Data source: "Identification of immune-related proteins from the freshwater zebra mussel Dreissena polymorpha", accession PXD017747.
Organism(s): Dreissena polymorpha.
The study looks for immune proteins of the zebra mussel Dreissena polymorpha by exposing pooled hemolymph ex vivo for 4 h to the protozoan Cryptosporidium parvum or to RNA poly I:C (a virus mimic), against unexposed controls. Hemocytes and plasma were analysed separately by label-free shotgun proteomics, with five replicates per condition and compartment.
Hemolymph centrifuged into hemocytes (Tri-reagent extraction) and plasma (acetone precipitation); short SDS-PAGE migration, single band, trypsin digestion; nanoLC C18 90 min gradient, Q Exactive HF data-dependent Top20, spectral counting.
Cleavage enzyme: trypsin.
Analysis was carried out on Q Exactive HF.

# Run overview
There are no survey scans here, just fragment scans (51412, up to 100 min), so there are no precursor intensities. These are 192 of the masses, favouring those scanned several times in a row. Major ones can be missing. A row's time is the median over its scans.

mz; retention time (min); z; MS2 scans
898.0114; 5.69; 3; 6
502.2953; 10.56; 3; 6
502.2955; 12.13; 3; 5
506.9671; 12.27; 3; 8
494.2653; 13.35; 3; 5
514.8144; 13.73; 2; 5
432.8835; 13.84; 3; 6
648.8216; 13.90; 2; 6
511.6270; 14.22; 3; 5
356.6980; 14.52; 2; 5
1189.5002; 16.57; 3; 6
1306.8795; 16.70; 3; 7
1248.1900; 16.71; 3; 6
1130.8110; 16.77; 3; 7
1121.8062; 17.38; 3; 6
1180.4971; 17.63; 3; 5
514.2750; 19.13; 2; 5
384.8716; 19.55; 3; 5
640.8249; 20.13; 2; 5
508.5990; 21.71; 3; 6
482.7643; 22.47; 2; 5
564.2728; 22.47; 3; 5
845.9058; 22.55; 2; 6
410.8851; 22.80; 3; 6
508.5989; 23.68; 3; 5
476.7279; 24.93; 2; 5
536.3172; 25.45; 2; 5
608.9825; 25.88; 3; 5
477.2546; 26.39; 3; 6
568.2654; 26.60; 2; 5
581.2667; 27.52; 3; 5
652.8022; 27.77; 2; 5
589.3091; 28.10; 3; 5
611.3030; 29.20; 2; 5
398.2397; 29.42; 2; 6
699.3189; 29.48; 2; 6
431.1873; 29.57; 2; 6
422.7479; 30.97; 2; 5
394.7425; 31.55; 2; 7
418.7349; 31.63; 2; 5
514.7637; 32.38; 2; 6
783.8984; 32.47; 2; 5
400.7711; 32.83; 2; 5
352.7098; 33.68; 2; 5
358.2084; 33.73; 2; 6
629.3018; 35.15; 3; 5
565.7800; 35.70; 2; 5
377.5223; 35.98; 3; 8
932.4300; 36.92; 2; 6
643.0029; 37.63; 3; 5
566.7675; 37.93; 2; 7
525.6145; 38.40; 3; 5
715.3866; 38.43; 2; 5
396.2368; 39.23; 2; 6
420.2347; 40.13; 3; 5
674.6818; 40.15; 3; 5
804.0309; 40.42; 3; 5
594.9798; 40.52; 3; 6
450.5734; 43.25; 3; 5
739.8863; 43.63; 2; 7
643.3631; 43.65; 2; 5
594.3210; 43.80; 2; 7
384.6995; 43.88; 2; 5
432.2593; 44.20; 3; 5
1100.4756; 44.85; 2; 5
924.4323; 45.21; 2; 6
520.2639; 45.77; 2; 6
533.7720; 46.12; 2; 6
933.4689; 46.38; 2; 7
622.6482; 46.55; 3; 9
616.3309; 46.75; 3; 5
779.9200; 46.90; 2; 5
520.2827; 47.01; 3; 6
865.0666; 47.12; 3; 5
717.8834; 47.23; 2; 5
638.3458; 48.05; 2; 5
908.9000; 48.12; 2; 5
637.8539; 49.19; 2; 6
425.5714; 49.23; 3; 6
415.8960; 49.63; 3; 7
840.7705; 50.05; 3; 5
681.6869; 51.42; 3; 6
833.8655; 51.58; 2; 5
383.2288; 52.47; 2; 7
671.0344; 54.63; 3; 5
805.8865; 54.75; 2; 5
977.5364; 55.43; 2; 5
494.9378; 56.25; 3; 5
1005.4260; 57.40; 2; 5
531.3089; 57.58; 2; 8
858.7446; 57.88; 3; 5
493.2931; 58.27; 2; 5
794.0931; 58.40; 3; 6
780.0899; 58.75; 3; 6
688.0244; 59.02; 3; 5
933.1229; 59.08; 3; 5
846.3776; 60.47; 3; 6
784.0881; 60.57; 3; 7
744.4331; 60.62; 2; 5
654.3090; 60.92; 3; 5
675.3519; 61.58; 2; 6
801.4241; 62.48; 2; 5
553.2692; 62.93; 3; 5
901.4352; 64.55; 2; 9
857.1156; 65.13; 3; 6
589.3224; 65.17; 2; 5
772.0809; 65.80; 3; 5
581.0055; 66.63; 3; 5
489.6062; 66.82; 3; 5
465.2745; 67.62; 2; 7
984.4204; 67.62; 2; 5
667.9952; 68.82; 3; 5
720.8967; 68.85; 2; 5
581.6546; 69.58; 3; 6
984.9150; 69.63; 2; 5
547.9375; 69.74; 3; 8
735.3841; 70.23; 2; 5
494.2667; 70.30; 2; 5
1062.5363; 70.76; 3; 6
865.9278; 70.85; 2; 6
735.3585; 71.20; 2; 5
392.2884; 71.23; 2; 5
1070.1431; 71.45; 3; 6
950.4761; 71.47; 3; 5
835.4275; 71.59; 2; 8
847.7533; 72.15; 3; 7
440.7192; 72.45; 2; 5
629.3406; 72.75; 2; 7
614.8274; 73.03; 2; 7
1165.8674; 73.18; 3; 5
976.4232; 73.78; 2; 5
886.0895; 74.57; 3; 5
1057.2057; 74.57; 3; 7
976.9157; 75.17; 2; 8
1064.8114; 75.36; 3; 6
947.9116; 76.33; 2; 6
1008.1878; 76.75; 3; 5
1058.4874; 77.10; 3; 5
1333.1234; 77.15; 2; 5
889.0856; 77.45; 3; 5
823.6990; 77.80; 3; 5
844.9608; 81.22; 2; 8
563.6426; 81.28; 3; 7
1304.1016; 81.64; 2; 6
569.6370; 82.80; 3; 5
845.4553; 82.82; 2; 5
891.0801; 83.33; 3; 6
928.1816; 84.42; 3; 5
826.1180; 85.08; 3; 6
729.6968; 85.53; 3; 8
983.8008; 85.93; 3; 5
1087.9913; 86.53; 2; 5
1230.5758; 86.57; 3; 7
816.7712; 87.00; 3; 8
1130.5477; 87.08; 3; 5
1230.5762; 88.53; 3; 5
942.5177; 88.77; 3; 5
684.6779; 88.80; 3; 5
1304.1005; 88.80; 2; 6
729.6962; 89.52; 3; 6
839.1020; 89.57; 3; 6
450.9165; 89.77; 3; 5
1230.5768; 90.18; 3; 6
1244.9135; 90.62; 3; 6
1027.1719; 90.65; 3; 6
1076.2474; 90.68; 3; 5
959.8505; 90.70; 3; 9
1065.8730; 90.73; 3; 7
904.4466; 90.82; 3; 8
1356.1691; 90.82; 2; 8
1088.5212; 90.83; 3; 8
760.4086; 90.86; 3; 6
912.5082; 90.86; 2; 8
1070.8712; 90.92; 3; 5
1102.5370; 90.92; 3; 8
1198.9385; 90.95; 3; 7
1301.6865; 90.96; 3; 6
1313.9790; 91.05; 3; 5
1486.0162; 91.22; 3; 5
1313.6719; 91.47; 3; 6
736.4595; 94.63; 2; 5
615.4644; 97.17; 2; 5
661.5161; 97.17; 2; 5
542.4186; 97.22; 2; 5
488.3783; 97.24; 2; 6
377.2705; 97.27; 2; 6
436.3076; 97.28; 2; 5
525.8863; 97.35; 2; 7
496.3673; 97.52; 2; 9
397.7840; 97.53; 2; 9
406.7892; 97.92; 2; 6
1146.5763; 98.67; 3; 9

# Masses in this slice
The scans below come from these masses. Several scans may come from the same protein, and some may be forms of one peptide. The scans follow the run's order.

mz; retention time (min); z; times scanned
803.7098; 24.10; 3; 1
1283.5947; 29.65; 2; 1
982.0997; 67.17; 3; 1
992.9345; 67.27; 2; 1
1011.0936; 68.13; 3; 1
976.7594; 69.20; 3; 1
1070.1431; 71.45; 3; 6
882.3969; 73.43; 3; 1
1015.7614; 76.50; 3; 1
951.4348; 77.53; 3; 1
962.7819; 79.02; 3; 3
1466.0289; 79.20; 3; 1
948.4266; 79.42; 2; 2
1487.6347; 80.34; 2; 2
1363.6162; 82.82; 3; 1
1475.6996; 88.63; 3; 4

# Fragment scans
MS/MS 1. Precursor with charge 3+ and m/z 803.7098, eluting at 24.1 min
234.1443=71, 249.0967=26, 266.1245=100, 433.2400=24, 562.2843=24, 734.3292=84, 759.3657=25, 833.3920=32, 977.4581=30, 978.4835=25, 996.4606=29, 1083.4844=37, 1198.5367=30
Top candidate: HQGVMVGMGLKDC[Carbamidomethyl]YVGDEAQSK
P(correct): 0.90
Protein: a variant or close relative of Actin (DPMN_090958, A0A9D4QYS5)
Identified fragments: y2 +SK = 234.1443 | y4 +AQ = 433.2400 | y5 +E = 562.2843 | y7 +GD = 734.3292 | y8 +V = 833.3920 | y9 +Y = 996.4606 | b2 +HQ = 266.1245 | b2-NH3 = 249.0967

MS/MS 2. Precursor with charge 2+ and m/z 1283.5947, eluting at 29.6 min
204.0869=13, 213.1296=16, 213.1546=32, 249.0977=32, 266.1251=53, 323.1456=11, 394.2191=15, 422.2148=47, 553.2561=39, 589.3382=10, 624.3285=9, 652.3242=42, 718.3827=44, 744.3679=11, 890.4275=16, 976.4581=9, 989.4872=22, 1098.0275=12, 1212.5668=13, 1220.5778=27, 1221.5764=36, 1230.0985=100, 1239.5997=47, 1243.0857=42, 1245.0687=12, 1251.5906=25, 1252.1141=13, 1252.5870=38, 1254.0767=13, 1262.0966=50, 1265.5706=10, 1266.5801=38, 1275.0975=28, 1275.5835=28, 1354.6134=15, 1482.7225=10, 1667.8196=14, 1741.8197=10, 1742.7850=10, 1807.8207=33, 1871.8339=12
Top candidate: HQGVMVGMGLKDC[Carbamidomethyl]YVGDEAQSKR selected as M+1
P(correct): 0.90
Protein: a variant or close relative of Actin (DPMN_090958, A0A9D4QYS5)
Identified fragments: y5 = 589.3382 | y6 +E = 718.3827 | y8 +GD = 890.4275 | y9 +V = 989.4872 | b2 +HQ = 266.1251 | b3 +G = 323.1456 | b4 +V = 422.2148 | b5 +M = 553.2561 | b6 +V = 652.3242 | b2-NH3 = 249.0977 | a4 = 394.2191 | a6 = 624.3285

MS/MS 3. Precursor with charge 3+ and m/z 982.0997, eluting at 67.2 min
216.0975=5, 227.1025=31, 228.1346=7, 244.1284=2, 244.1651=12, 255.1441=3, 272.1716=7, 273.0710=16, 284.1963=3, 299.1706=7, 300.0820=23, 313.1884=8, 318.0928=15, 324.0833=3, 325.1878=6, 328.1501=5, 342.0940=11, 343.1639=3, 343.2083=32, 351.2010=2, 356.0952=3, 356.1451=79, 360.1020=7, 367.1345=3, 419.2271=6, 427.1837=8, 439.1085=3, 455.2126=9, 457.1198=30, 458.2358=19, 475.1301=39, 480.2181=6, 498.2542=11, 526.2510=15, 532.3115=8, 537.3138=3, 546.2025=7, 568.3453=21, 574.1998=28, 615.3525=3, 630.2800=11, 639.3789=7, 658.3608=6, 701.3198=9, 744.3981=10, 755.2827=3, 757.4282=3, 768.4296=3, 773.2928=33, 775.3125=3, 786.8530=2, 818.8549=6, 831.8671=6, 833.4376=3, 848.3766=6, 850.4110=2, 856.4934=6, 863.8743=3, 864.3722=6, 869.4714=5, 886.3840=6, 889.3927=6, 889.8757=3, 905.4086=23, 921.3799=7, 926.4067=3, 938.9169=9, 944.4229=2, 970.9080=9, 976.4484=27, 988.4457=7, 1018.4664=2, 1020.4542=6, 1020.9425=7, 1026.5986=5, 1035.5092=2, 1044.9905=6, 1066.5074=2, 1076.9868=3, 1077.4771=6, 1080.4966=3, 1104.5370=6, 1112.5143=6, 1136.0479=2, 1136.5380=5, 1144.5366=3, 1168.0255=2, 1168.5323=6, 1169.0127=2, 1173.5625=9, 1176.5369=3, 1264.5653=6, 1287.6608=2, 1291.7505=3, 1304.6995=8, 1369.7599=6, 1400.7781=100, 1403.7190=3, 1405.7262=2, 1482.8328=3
Top candidate: C[Carbamidomethyl]DDELAALVVDNGSSMC[Carbamidomethyl]KAGFAGDDAPR selected as M+3
P(correct): 0.70
Other possibilities: C[Carbamidomethyl]DDELAALVVDN[Deamidated]GSSMC[Carbamidomethyl]KAGFAGDDAPR selected as M+2 - 0.15
A deamidated peptide is hard to tell from a heavier isotope of the unmodified one.
Protein: a variant or close relative of Actin (DPMN_090958, A0A9D4QYS5)
Identified fragments under the best match: y2 +PR = 272.1716 | y3 +A = 343.2083 | y4 +D = 458.2358 | y6 +GD = 630.2800 | y7 +A = 701.3198 | y8 +F = 848.3766 | y9 +G = 905.4086 | y10 +A = 976.4484 | y11 +K = 1104.5370 | y12 +C[Carbamidomethyl] = 1264.5653 | y2-NH3 = 255.1441 | y10-NH3++ = 480.2181 | y20-H2O++ = 1018.4664

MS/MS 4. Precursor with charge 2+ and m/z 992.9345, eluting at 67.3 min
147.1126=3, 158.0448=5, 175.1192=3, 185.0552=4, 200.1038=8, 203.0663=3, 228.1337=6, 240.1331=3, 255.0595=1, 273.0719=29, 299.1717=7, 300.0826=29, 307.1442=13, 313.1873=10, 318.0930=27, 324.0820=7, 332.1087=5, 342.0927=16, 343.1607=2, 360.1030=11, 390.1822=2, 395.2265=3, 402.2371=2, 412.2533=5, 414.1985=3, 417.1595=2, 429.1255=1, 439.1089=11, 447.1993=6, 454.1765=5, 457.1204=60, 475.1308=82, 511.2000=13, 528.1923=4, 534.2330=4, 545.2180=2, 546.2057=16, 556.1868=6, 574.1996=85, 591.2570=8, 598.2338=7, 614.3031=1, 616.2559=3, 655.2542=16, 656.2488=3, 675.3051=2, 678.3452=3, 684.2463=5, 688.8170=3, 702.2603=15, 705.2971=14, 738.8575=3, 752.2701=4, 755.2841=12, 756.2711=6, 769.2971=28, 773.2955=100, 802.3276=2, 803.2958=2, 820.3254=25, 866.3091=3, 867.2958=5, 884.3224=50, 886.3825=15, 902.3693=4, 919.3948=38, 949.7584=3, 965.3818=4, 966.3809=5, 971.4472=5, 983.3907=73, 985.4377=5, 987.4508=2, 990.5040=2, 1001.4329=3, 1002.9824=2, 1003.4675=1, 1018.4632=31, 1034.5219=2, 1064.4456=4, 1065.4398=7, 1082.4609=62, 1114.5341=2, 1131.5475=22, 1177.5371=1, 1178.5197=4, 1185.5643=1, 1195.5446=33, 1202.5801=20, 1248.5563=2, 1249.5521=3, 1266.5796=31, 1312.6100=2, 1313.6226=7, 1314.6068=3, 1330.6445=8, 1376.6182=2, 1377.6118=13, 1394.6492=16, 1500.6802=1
Top candidate: DDSDFPPILVDNGSGM[Oxidation]C[Carbamidomethyl]K selected as M+2
P(correct): 0.40
Other possibilities: DDSDFPPIVLDNGSGM[Oxidation]C[Carbamidomethyl]K selected as M+2 - 0.30; something unlisted - 0.30
The order of two neighbouring residues is in doubt.
Identified fragments under the best match: y1 +K = 147.1126 | y2 +C[Carbamidomethyl] = 307.1442 | y3 +M[Oxidation] = 454.1765 | y4 +G = 511.2000 | y5 +S = 598.2338 | y6 +G = 655.2542 | y7 +N = 769.2971 | y8 +D = 884.3224 | y9 +V = 983.3907 | b3 +DDS = 318.0930 | y3-CH4SO = 390.1822 | y4-CH4SO = 447.1993 | y5-CH4SO = 534.2330 | y6-CH4SO = 591.2570 | y7-CH4SO = 705.2971 | y7-NH3 = 752.2701 | y8-CH4SO = 820.3254 | y8-H2O = 866.3091 | y8-NH3 = 867.2958 | y9-CH4SO = 919.3948 | y9-H2O = 965.3818 | b3-H2O = 300.0826 | a2 = 203.0663 | y9-H2O iso1 = 966.3809

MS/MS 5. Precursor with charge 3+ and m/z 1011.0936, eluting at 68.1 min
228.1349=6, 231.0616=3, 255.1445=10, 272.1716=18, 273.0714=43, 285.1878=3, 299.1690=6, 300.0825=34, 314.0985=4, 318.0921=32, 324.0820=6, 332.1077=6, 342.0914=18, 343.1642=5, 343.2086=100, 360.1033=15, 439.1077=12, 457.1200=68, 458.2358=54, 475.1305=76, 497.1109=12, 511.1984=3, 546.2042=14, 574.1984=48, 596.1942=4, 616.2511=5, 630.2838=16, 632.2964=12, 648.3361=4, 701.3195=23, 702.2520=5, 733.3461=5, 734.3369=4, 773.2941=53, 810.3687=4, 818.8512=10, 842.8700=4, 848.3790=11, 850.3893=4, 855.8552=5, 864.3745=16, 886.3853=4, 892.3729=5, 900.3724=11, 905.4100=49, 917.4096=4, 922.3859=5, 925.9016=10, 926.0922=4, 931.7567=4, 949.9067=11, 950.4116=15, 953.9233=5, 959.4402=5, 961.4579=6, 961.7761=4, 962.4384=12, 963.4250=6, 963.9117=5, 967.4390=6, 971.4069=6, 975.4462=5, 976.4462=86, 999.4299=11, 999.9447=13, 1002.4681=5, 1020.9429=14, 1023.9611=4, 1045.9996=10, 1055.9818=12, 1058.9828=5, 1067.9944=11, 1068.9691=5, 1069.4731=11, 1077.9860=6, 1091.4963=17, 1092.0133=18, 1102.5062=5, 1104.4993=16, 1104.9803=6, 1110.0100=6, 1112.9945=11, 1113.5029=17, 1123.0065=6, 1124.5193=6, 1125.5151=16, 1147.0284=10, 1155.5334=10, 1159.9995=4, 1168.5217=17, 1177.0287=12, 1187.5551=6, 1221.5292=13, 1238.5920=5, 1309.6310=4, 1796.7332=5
Top candidate: MC[Carbamidomethyl]DDEVAALVVDN[Deamidated]GSGMC[Carbamidomethyl]KAGFAGDDAPR selected as M+2
P(correct): 0.70
Other possibilities: MC[Carbamidomethyl]DDEVAALVVDNGSGMC[Carbamidomethyl]KAGFAGDDAPR selected as M+3 - 0.20
A deamidated peptide is hard to tell from a heavier isotope of the unmodified one.
Protein: a variant or close relative of Actin (DPMN_090958, A0A9D4QYS5)
Identified fragments under the best match: y2 +PR = 272.1716 | y3 +A = 343.2086 | y4 +D = 458.2358 | y6 +GD = 630.2838 | y7 +A = 701.3195 | y9 +GF = 905.4100 | y10 +A = 976.4462 | y2-NH3 = 255.1445 | internal-DDE-H2O = 342.0914 | internal-DDE = 360.1033

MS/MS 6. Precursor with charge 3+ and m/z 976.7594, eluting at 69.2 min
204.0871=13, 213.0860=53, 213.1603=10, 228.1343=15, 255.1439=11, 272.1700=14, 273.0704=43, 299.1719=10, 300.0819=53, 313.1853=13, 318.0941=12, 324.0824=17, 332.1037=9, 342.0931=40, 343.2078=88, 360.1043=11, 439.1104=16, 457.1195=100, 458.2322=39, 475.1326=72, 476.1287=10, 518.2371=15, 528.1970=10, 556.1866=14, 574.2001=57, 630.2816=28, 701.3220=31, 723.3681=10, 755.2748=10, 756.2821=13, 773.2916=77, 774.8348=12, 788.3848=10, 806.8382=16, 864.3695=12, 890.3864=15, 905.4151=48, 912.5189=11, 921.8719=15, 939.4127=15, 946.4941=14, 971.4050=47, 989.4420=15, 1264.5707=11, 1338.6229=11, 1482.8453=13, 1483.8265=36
Top candidate: C[Carbamidomethyl]DEDVAALVIDN[Deamidated]GSGM[Oxidation]C[Carbamidomethyl]KAGFAGDDAPR
P(correct): 0.80
Other possibilities: C[Carbamidomethyl]DEDVAALVIDNGSGM[Oxidation]C[Carbamidomethyl]KAGFAGDDAPR selected as M+1 - 0.05
A deamidated peptide is hard to tell from a heavier isotope of the unmodified one.
Protein: a variant or close relative of Actin (DPMN_090958, A0A9D4QYS5)
Identified fragments under the best match: y2 +PR = 272.1700 | y3 +A = 343.2078 | y4 +D = 458.2322 | y6 +GD = 630.2816 | y7 +A = 701.3220 | y9 +GF = 905.4151 | y12 +C[Carbamidomethyl]KA = 1264.5707 | y16++ = 806.8382 | y17++ +N[Deamidated] = 864.3695 | y18++ +D = 921.8719 | y2-NH3 = 255.1439 | internal-DED-H2O = 342.0931 | internal-DED = 360.1043

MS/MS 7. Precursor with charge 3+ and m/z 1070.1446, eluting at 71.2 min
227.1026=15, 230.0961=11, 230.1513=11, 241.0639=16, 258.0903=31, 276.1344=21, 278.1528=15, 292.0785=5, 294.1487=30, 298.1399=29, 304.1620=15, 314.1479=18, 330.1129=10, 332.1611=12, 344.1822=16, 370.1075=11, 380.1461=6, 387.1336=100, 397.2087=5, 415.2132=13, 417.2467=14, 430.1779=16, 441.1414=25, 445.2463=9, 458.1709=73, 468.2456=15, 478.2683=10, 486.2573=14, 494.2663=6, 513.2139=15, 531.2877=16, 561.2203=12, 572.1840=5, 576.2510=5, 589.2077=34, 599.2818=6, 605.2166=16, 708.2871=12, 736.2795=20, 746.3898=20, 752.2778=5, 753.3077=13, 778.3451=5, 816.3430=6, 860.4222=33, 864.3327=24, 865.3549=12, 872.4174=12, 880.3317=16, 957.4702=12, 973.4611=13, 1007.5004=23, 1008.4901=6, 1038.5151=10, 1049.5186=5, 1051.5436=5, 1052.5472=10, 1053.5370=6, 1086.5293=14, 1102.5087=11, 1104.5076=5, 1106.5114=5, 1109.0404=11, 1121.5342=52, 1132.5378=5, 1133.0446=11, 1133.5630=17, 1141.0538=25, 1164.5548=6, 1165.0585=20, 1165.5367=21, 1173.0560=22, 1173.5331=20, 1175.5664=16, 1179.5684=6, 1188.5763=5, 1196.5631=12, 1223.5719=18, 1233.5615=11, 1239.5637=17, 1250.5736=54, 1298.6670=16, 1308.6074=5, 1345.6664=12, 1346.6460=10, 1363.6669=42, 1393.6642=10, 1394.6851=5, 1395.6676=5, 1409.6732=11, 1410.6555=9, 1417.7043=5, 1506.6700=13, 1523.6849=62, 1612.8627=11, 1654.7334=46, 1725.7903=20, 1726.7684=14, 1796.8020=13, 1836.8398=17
Top candidate: C[Carbamidomethyl]PESMFQPSFLGMESAGIHETTYNSIM[Oxidation]K
P(correct): 0.90
Protein: a variant or close relative of Actin (DPMN_090958, A0A9D4QYS5)
Identified fragments: y2 +M[Oxidation]K = 294.1487 | y4 +SI = 494.2663 | y7 +TYN = 872.4174 | y8 +T = 973.4611 | y9 +E = 1102.5087 | y10 +H = 1239.5637 | y12 +GI = 1409.6732 | y21++ = 1165.0585 | b2 +C[Carbamidomethyl]P = 258.0903 | b3 +E = 387.1336 | b6 +SMF = 752.2778 | b7 +Q = 880.3317 | y2-CH4SO = 230.1513 | y9-CH4SO = 1038.5151 | y10-CH4SO = 1175.5664 | y12-CH4SO = 1345.6664 | y21-CH4SO++ = 1133.0446 | a2 = 230.0961

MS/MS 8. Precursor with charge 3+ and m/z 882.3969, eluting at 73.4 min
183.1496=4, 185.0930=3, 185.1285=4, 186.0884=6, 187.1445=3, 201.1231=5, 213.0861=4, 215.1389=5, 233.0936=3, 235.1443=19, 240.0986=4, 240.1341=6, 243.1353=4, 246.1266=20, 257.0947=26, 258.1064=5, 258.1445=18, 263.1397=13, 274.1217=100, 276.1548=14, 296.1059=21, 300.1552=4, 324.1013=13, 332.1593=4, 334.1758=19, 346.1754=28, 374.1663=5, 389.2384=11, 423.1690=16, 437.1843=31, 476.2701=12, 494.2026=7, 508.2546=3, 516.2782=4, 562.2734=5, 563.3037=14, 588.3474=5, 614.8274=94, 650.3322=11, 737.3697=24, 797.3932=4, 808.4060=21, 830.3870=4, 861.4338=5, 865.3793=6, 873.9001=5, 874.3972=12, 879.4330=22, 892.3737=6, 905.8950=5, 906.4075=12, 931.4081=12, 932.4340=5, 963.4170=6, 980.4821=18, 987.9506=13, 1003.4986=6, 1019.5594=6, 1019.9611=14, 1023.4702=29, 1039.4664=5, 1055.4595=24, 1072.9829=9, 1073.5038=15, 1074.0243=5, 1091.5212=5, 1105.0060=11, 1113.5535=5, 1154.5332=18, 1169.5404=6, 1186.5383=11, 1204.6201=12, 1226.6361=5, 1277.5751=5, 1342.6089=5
Top candidate: LC[Carbamidomethyl]YVALDFEQEM[Oxidation]QTAASSSSLEK with a sodium ion in place of a proton (+21.982 Da); the site is not settled
P(correct): 0.90
Protein: a variant or close relative of Actin (DPMN_090958, A0A9D4QYS5)
Identified fragments: y2 +EK = 276.1548 | y3 +L = 389.2384 | y4 +S = 476.2701 | y5 +S = 563.3037 | y6 +S = 650.3322 | y7 +S = 737.3697 | y8 +A = 808.4060 | y9 +A = 879.4330 | y10 +T = 980.4821 | y16++ = 905.8950 | y17++ +D = 963.4170 | y18++ +L = 1019.9611 | y19++ +A = 1055.4595 | y20++ +V = 1105.0060 | y21++ +Y = 1186.5383 | b2 +LC[Carbamidomethyl] = 274.1217 | b3 +Y = 437.1843 | y2-H2O = 258.1445 | y9-H2O = 861.4338 | y11-NH3 = 1091.5212 | y17-CH4SO++ = 931.4081 | y18-CH4SO++ = 987.9506 | y19-CH4SO++ = 1023.4702 | y21-CH4SO++ = 1154.5332 | a2 = 246.1266 | internal-AL = 185.1285 | internal-SL = 201.1231 | internal-LE-CO = 215.1389 | internal-YV-CO = 235.1443 | internal-QE-H2O = 240.0986 | internal-LE = 243.1353 | internal-QE = 258.1064 | internal-YV = 263.1397 | internal-C[Carbamidomethyl]Y-CO = 296.1059 | internal-ALD = 300.1552 | internal-C[Carbamidomethyl]Y = 324.1013 | internal-YVA = 334.1758 | internal-C[Carbamidomethyl]YV = 423.1690 | internal-C[Carbamidomethyl]YVA = 494.2026

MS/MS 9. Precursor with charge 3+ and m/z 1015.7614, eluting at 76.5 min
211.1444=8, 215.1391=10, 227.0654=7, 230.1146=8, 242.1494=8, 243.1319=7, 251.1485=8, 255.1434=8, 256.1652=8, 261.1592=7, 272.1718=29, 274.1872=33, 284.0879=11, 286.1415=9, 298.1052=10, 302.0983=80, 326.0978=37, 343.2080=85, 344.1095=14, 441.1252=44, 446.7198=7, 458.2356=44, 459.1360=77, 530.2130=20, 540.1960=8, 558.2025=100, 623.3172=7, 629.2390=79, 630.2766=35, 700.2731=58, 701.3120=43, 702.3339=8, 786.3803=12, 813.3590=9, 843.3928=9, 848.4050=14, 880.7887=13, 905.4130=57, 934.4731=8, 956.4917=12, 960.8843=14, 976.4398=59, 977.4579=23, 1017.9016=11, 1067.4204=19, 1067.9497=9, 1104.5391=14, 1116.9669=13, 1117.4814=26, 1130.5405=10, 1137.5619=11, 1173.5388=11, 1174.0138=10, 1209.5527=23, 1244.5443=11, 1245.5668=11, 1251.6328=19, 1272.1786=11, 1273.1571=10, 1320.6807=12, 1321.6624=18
Top candidate: M[Oxidation]C[Carbamidomethyl]DDEVAALVVDN[Deamidated]GSGMC[Carbamidomethyl]KAGFAGDDAPR
P(correct): 0.85
Other possibilities: something unlisted - 0.15
Protein: a variant or close relative of Actin (DPMN_090958, A0A9D4QYS5)
Identified fragments: y2 +PR = 272.1718 | y3 +A = 343.2080 | y4 +D = 458.2356 | y6 +GD = 630.2766 | y7 +A = 701.3120 | y8 +F = 848.4050 | y9 +G = 905.4130 | y10 +A = 976.4398 | y11 +K = 1104.5391 | y2-NH3 = 255.1434 | y25-H2O++ = 1245.5668 | internal-VAA = 242.1494 | internal-AAL = 256.1652 | internal-DDA = 302.0983

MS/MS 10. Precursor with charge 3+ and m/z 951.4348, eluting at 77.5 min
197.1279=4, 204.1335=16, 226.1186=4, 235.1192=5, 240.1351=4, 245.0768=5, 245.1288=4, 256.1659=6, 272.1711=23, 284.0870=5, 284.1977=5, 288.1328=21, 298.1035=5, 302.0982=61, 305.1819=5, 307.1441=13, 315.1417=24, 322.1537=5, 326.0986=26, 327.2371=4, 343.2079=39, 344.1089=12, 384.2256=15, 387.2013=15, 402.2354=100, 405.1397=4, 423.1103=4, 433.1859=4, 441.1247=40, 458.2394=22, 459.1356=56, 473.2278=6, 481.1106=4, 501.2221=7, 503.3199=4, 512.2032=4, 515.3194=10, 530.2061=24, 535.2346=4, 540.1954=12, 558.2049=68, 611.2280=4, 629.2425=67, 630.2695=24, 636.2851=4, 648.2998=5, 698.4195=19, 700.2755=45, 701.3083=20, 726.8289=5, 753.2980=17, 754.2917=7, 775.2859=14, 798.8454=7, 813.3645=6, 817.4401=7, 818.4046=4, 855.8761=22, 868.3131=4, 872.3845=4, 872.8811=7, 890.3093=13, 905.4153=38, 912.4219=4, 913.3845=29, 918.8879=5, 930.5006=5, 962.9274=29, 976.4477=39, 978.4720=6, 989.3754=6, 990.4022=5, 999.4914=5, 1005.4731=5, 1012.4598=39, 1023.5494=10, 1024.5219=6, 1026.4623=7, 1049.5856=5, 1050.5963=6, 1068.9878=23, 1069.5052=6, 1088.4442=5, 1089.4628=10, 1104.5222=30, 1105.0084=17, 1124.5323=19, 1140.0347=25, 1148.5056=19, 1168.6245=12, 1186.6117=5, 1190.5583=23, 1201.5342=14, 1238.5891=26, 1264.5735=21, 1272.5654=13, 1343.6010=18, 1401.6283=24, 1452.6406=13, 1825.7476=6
Top candidate: ADDGDVAALVVDNGSGMC[Carbamidomethyl]KAGFAGDDAPR selected as M+1
P(correct): 0.90
Protein: a variant or close relative of Actin (DPMN_090958, A0A9D4QYS5)
Identified fragments: y2 +PR = 272.1711 | y3 +A = 343.2079 | y4 +D = 458.2394 | y7 +AGD = 701.3083 | y9 +GF = 905.4153 | y10 +A = 976.4477 | y11 +K = 1104.5222 | y12 +C[Carbamidomethyl] = 1264.5735 | y14 +GM = 1452.6406 | y14++ = 726.8289 | y16++ +GS = 798.8454 | y17++ +N = 855.8761 | y18 +D = 1825.7476 | y18++ = 913.3845 | y19++ +V = 962.9274 | y20++ +V = 1012.4598 | y21++ +L = 1068.9878 | y23++ +AA = 1140.0347 | b3 +ADD = 302.0982 | y25-NH3++ = 1238.5891 | b3-H2O = 284.0870 | internal-AAL = 256.1659 | internal-ALV = 284.1977

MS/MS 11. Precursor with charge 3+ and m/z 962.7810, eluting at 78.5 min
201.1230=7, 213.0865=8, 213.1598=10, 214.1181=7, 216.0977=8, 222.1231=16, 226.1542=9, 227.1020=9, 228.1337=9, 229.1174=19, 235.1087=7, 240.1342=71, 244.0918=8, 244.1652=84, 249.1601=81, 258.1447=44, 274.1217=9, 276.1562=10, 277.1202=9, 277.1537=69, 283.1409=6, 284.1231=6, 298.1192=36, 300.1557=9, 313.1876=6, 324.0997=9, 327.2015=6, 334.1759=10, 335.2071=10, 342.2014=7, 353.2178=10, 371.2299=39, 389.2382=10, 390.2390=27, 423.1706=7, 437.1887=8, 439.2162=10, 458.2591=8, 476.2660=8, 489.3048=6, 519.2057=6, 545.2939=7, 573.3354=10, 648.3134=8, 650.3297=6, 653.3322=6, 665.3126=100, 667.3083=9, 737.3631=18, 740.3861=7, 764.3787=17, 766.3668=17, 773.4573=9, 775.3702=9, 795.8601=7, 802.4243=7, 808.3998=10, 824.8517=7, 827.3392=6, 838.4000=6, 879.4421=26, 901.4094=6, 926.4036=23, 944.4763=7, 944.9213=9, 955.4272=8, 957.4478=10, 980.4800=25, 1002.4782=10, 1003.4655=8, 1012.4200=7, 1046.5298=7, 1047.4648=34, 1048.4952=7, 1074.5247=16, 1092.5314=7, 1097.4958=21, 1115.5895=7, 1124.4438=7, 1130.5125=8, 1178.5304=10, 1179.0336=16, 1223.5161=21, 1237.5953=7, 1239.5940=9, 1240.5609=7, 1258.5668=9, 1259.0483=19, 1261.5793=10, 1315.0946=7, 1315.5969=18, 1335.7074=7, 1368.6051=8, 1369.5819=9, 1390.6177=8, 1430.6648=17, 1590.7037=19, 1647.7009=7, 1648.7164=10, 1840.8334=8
Relative to scan 8, this peptide measures about 241.15 Da heavier. Shared peaks include scan 8's y2, y3, y4, y6, y7, y8, y9 and y10.
Top candidate: EKLC[Carbamidomethyl]YVALDFEQEMQTAASSSSLEK + a sodium ion in place of a proton (+21.982 Da) (site open)
P(correct): 0.90
Protein: a variant or close relative of Actin (DPMN_090958, A0A9D4QYS5)
Identified fragments: y2 +EK = 276.1562 | y3 +L = 389.2382 | y4 +S = 476.2660 | y6 +SS = 650.3297 | y7 +S = 737.3631 | y8 +A = 808.3998 | y9 +A = 879.4421 | y10 +T = 980.4800 | y13 +EMQ = 1368.6051 | y17++ = 955.4272 | y19++ +AL = 1047.4648 | y21++ +YV = 1178.5304 | y22++ +C[Carbamidomethyl] = 1258.5668 | y23++ +L = 1315.0946 | b2 +EK = 258.1447 | b3 +L = 371.2299 | b9 = 1092.5314 | b10 +F = 1239.5940 | b11 +E[Cation:Na] = 1390.6177 | b13 +QE = 1647.7009 | y4-H2O = 458.2591 | y5-H2O = 545.2939 | b2-H2O = 240.1342 | b3-H2O = 353.2178 | b6-H2O = 775.3702 | b9-H2O = 1074.5247 | b15-H2O++ = 944.9213 | b22-H2O++ = 1240.5609 | internal-ALD = 300.1557 | internal-YVA = 334.1759 | internal-C[Carbamidomethyl]YV = 423.1706 | y21++ iso1 = 1179.0336 | y23++ iso1 = 1315.5969 | b13 iso1 = 1648.7164

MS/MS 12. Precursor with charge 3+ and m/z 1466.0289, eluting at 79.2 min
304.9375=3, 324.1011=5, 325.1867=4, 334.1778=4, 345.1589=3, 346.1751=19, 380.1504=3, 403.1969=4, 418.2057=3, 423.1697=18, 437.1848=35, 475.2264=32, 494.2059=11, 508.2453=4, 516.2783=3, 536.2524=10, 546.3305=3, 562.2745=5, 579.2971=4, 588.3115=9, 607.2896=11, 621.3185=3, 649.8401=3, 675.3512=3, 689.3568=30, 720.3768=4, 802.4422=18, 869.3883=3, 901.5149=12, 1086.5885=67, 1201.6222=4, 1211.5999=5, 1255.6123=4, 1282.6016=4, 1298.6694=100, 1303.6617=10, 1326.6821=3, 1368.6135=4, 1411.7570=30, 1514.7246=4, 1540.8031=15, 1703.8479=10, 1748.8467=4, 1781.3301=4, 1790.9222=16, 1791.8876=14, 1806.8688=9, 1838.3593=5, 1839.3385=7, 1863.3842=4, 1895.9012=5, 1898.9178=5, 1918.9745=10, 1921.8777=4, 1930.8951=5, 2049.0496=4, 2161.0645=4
Top candidate: LC[Carbamidomethyl]YVALDFEQEM[Oxidation]QTAASSSSLEKSYELPDGQVITIGNER selected as M+1
P(correct): 0.70
Other possibilities: LC[Carbamidomethyl]YVALDFEQEM[Oxidation]Q[Deamidated]TAASSSSLEKSYELPDGQVITIGNER - 0.25
A deamidated peptide is hard to tell from a heavier isotope of the unmodified one.
Protein: a variant or close relative of Actin (DPMN_090958, A0A9D4QYS5)
Identified fragments under the best match: y3 +NER = 418.2057 | y4 +G = 475.2264 | y5 +I = 588.3115 | y6 +T = 689.3568 | y7 +I = 802.4422 | y8 +V = 901.5149 | y10 +GQ = 1086.5885 | y11 +D = 1201.6222 | y12 +P = 1298.6694 | y12++ = 649.8401 | y13 +L = 1411.7570 | y14 +E = 1540.8031 | y15 +Y = 1703.8479 | y17 +KS = 1918.9745 | y22++ = 1211.5999 | y33++ = 1838.3593 | b3 +LC[Carbamidomethyl]Y = 437.1848 | b4 +V = 536.2524 | b5 +A = 607.2896 | b6 +L = 720.3768 | b11 = 1368.6135 | y35-NH3++ = 1921.8777 | a5 = 579.2971 | internal-C[Carbamidomethyl]Y = 324.1011 | internal-YVA = 334.1778 | internal-C[Carbamidomethyl]YV = 423.1697 | internal-C[Carbamidomethyl]YVA = 494.2059

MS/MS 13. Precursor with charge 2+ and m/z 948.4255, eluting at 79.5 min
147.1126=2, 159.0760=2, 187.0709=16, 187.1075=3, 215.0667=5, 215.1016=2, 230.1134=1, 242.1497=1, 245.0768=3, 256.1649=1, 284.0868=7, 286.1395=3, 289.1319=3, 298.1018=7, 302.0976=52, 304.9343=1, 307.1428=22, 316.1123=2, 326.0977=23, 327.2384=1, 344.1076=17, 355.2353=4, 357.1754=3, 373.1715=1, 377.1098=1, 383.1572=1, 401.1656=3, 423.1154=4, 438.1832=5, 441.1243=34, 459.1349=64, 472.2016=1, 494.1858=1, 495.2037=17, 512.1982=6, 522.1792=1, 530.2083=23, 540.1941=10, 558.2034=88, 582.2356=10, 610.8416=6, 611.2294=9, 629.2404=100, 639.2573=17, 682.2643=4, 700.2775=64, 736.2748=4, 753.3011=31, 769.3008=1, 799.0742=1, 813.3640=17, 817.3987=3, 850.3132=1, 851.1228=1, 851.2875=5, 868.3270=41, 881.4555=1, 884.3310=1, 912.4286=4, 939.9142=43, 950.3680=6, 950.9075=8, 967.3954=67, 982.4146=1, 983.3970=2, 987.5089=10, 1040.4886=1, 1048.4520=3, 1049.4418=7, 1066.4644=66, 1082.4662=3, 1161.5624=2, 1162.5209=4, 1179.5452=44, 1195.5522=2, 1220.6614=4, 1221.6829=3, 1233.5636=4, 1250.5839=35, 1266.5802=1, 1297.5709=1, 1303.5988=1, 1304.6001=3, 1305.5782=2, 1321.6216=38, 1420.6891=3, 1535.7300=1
Top candidate: ADDGDVAALVVDNGSGMC[Carbamidomethyl]K selected as M+2
P(correct): 0.99
Protein: a variant or close relative of Actin (DPMN_090958, A0A9D4QYS5)
Identified fragments: y1 +K = 147.1126 | y2 +C[Carbamidomethyl] = 307.1428 | y3 +M = 438.1832 | y4 +G = 495.2037 | y5 +S = 582.2356 | y6 +G = 639.2573 | y7 +N = 753.3011 | y8 +D = 868.3270 | y9 +V = 967.3954 | y10 +V = 1066.4644 | y11 +L = 1179.5452 | y12 +A = 1250.5839 | y13 +A = 1321.6216 | y14 +V = 1420.6891 | b2 +AD = 187.0709 | b3 +D = 302.0976 | y2-H2O = 289.1319 | y7-NH3 = 736.2748 | y8-H2O = 850.3132 | y9-NH3 = 950.3680 | y10-H2O = 1048.4520 | y10-NH3 = 1049.4418 | y11-NH3 = 1162.5209 | y12-NH3 = 1233.5636 | y13-H2O = 1303.5988 | y13-NH3 = 1304.6001 | b3-H2O = 284.0868 | a2 = 159.0760 | internal-DV-CO = 187.1075 | internal-DV = 215.1016 | internal-VAA = 242.1497 | internal-AAL = 256.1649 | internal-DVA = 286.1395 | internal-VAAL = 355.2353 | internal-DVAA = 357.1754

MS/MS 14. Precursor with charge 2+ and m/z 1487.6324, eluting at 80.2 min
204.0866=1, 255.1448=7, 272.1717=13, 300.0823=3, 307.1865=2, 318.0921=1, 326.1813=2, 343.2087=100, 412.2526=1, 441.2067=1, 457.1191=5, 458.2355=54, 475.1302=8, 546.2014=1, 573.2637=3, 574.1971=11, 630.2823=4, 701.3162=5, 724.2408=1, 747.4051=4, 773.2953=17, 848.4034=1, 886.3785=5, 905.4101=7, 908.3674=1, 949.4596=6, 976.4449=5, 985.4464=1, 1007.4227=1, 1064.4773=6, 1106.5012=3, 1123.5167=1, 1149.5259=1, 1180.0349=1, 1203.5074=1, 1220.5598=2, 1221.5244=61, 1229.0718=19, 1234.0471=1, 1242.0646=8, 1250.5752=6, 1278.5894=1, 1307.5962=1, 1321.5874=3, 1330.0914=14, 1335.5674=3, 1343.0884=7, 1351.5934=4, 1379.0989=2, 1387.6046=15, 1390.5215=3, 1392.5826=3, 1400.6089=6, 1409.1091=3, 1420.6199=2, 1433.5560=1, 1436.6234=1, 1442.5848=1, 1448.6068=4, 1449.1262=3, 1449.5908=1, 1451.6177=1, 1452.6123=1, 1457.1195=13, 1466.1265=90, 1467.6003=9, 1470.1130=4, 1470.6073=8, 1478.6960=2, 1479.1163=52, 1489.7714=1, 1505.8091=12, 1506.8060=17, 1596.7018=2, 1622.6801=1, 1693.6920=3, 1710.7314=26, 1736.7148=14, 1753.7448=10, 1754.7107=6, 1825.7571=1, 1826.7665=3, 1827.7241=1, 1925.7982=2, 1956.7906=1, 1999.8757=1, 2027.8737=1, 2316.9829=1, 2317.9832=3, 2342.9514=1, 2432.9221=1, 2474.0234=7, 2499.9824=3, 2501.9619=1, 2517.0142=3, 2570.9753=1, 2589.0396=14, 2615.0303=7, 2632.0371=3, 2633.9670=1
Top candidate: M[Oxidation]CDDELAALVVDNGSSMCKAGFAGDDAPR
P(correct): 0.80
Other possibilities: MCDDELAALVVDNGSSM[Oxidation]CKAGFAGDDAPR - 0.10
Localization is not certain.
Protein: a variant or close relative of Actin (DPMN_090958, A0A9D4QYS5)
Identified fragments under the best match: y2 +PR = 272.1717 | y3 +A = 343.2087 | y4 +D = 458.2355 | y5 +D = 573.2637 | y6 +G = 630.2823 | y7 +A = 701.3162 | y8 +F = 848.4034 | y9 +G = 905.4101 | y10 +A = 976.4449 | b25 = 2517.0142 | b26 +D = 2632.0371 | y2-NH3 = 255.1448 | y3-NH3 = 326.1813 | y4-NH3 = 441.2067 | b13-H2O = 1387.6046 | b25-NH3 = 2499.9824 | b26-NH3 = 2615.0303 | parent-NH3++ = 1479.1163

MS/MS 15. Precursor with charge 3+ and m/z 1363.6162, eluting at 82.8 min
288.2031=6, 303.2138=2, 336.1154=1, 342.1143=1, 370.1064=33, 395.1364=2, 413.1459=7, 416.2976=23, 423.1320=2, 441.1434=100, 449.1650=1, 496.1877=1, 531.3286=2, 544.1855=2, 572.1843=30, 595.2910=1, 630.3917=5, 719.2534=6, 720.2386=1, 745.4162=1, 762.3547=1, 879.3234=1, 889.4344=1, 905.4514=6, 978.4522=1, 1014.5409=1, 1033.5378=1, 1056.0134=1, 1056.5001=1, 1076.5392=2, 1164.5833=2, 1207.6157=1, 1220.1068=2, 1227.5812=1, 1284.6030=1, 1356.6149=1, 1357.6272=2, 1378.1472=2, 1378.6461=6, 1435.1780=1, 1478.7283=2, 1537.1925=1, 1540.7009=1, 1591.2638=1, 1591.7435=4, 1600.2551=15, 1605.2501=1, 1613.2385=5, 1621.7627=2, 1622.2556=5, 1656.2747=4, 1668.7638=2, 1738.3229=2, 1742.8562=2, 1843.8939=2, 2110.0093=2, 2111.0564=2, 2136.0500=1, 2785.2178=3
Top candidate: C[Carbamidomethyl]PEAMFQPSFLGMESAGIHETTYHSIMKC[Carbamidomethyl]DVDIRK selected as M+3
P(correct): 0.40
Other possibilities: C[Carbamidomethyl]PEAMFQ[Deamidated]PSFLGMESAGIHETTYHSIMKC[Carbamidomethyl]DVDIRK selected as M+2 - 0.15; something unlisted - 0.45
A deamidated peptide is hard to tell from a heavier isotope of the unmodified one.
Protein: a variant or close relative of Actin (DPMN_090958, A0A9D4QYS5), if the peptide is right
Identified fragments under the best match: y2 +RK = 303.2138 | y3 +I = 416.2976 | y4 +D = 531.3286 | y5 +V = 630.3917 | y6 +D = 745.4162 | y7 +C[Carbamidomethyl] = 905.4514 | y8 +K = 1033.5378 | y9 +M = 1164.5833 | parent-H2O+++ = 1356.6149

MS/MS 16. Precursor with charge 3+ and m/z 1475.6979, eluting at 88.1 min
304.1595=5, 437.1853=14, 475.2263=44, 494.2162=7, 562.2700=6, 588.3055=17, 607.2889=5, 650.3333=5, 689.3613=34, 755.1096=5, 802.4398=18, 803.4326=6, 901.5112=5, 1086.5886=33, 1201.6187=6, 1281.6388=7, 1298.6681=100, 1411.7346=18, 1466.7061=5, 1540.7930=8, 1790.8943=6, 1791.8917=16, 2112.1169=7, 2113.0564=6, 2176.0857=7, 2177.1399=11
Top candidate: LC[Carbamidomethyl]YAALDFEQEM[Oxidation]EVAAKSSTVEKSYEMPDGQVITIGNER
P(correct): 0.60
Other possibilities: LC[Carbamidomethyl]YAALDFEQEMEVAAKSSTVEKSYEM[Oxidation]PDGQVITIGNER - 0.30
Localization is not certain.
Protein: a variant or close relative of Actin (DPMN_090958, A0A9D4QYS5)
Identified fragments under the best match: y2 +ER = 304.1595 | y4 +GN = 475.2263 | y5 +I = 588.3055 | y6 +T = 689.3613 | y7 +I = 802.4398 | y8 +V = 901.5112 | y10 +GQ = 1086.5886 | y11 +D = 1201.6187 | y12 +P = 1298.6681 | b3 +LC[Carbamidomethyl]Y = 437.1853 | y12-NH3 = 1281.6388

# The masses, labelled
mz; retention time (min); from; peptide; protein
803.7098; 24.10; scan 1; HQGVMVGMGLKDC[Carbamidomethyl]YVGDEAQSK; a variant or close relative of Actin (A0A9D4QYS5)
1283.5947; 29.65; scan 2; HQGVMVGMGLKDC[Carbamidomethyl]YVGDEAQSKR selected as M+1; a variant or close relative of Actin (A0A9D4QYS5)
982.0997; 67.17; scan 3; C[Carbamidomethyl]DDELAALVVDNGSSMC[Carbamidomethyl]KAGFAGDDAPR selected as M+3 (uncertain); a variant or close relative of Actin (A0A9D4QYS5)
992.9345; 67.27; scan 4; DDSDFPPILVDNGSGM[Oxidation]C[Carbamidomethyl]K selected as M+2 (only a guess); -
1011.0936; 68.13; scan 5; MC[Carbamidomethyl]DDEVAALVVDN[Deamidated]GSGMC[Carbamidomethyl]KAGFAGDDAPR selected as M+2 (uncertain); a variant or close relative of Actin (A0A9D4QYS5)
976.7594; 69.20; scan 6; C[Carbamidomethyl]DEDVAALVIDN[Deamidated]GSGM[Oxidation]C[Carbamidomethyl]KAGFAGDDAPR (uncertain); a variant or close relative of Actin (A0A9D4QYS5)
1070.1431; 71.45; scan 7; C[Carbamidomethyl]PESMFQPSFLGMESAGIHETTYNSIM[Oxidation]K; a variant or close relative of Actin (A0A9D4QYS5)
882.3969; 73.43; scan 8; LC[Carbamidomethyl]YVALDFEQEM[Oxidation]QTAASSSSLEK and a sodium ion in place of a proton (+21.982 Da), position not fixed by the fragments; a variant or close relative of Actin (A0A9D4QYS5)
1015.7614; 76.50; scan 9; M[Oxidation]C[Carbamidomethyl]DDEVAALVVDN[Deamidated]GSGMC[Carbamidomethyl]KAGFAGDDAPR; a variant or close relative of Actin (A0A9D4QYS5)
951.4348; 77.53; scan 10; ADDGDVAALVVDNGSGMC[Carbamidomethyl]KAGFAGDDAPR selected as M+1; a variant or close relative of Actin (A0A9D4QYS5)
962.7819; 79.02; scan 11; EKLC[Carbamidomethyl]YVALDFEQEMQTAASSSSLEK, carrying a sodium ion in place of a proton (+21.982 Da) at an undetermined site; a variant or close relative of Actin (A0A9D4QYS5)
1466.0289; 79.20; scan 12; LC[Carbamidomethyl]YVALDFEQEM[Oxidation]QTAASSSSLEKSYELPDGQVITIGNER selected as M+1 (uncertain); a variant or close relative of Actin (A0A9D4QYS5)
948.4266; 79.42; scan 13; ADDGDVAALVVDNGSGMC[Carbamidomethyl]K selected as M+2; a variant or close relative of Actin (A0A9D4QYS5)
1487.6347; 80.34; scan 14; M[Oxidation]CDDELAALVVDNGSSMCKAGFAGDDAPR (site uncertain); a variant or close relative of Actin (A0A9D4QYS5)
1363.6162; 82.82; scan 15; C[Carbamidomethyl]PEAMFQPSFLGMESAGIHETTYHSIMKC[Carbamidomethyl]DVDIRK selected as M+3 (only a guess); a variant or close relative of Actin (A0A9D4QYS5), if the peptide is right
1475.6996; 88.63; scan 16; LC[Carbamidomethyl]YAALDFEQEM[Oxidation]EVAAKSSTVEKSYEMPDGQVITIGNER (site uncertain); a variant or close relative of Actin (A0A9D4QYS5)

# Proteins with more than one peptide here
- Scans 1, 2, 3, 5, 6, 7, 8, 9, 10, 11, 12, 13, 14 and 16: 13 peptides of Actin (DPMN_090958, A0A9D4QYS5) or of its close relatives. Scan 15 may belong here too.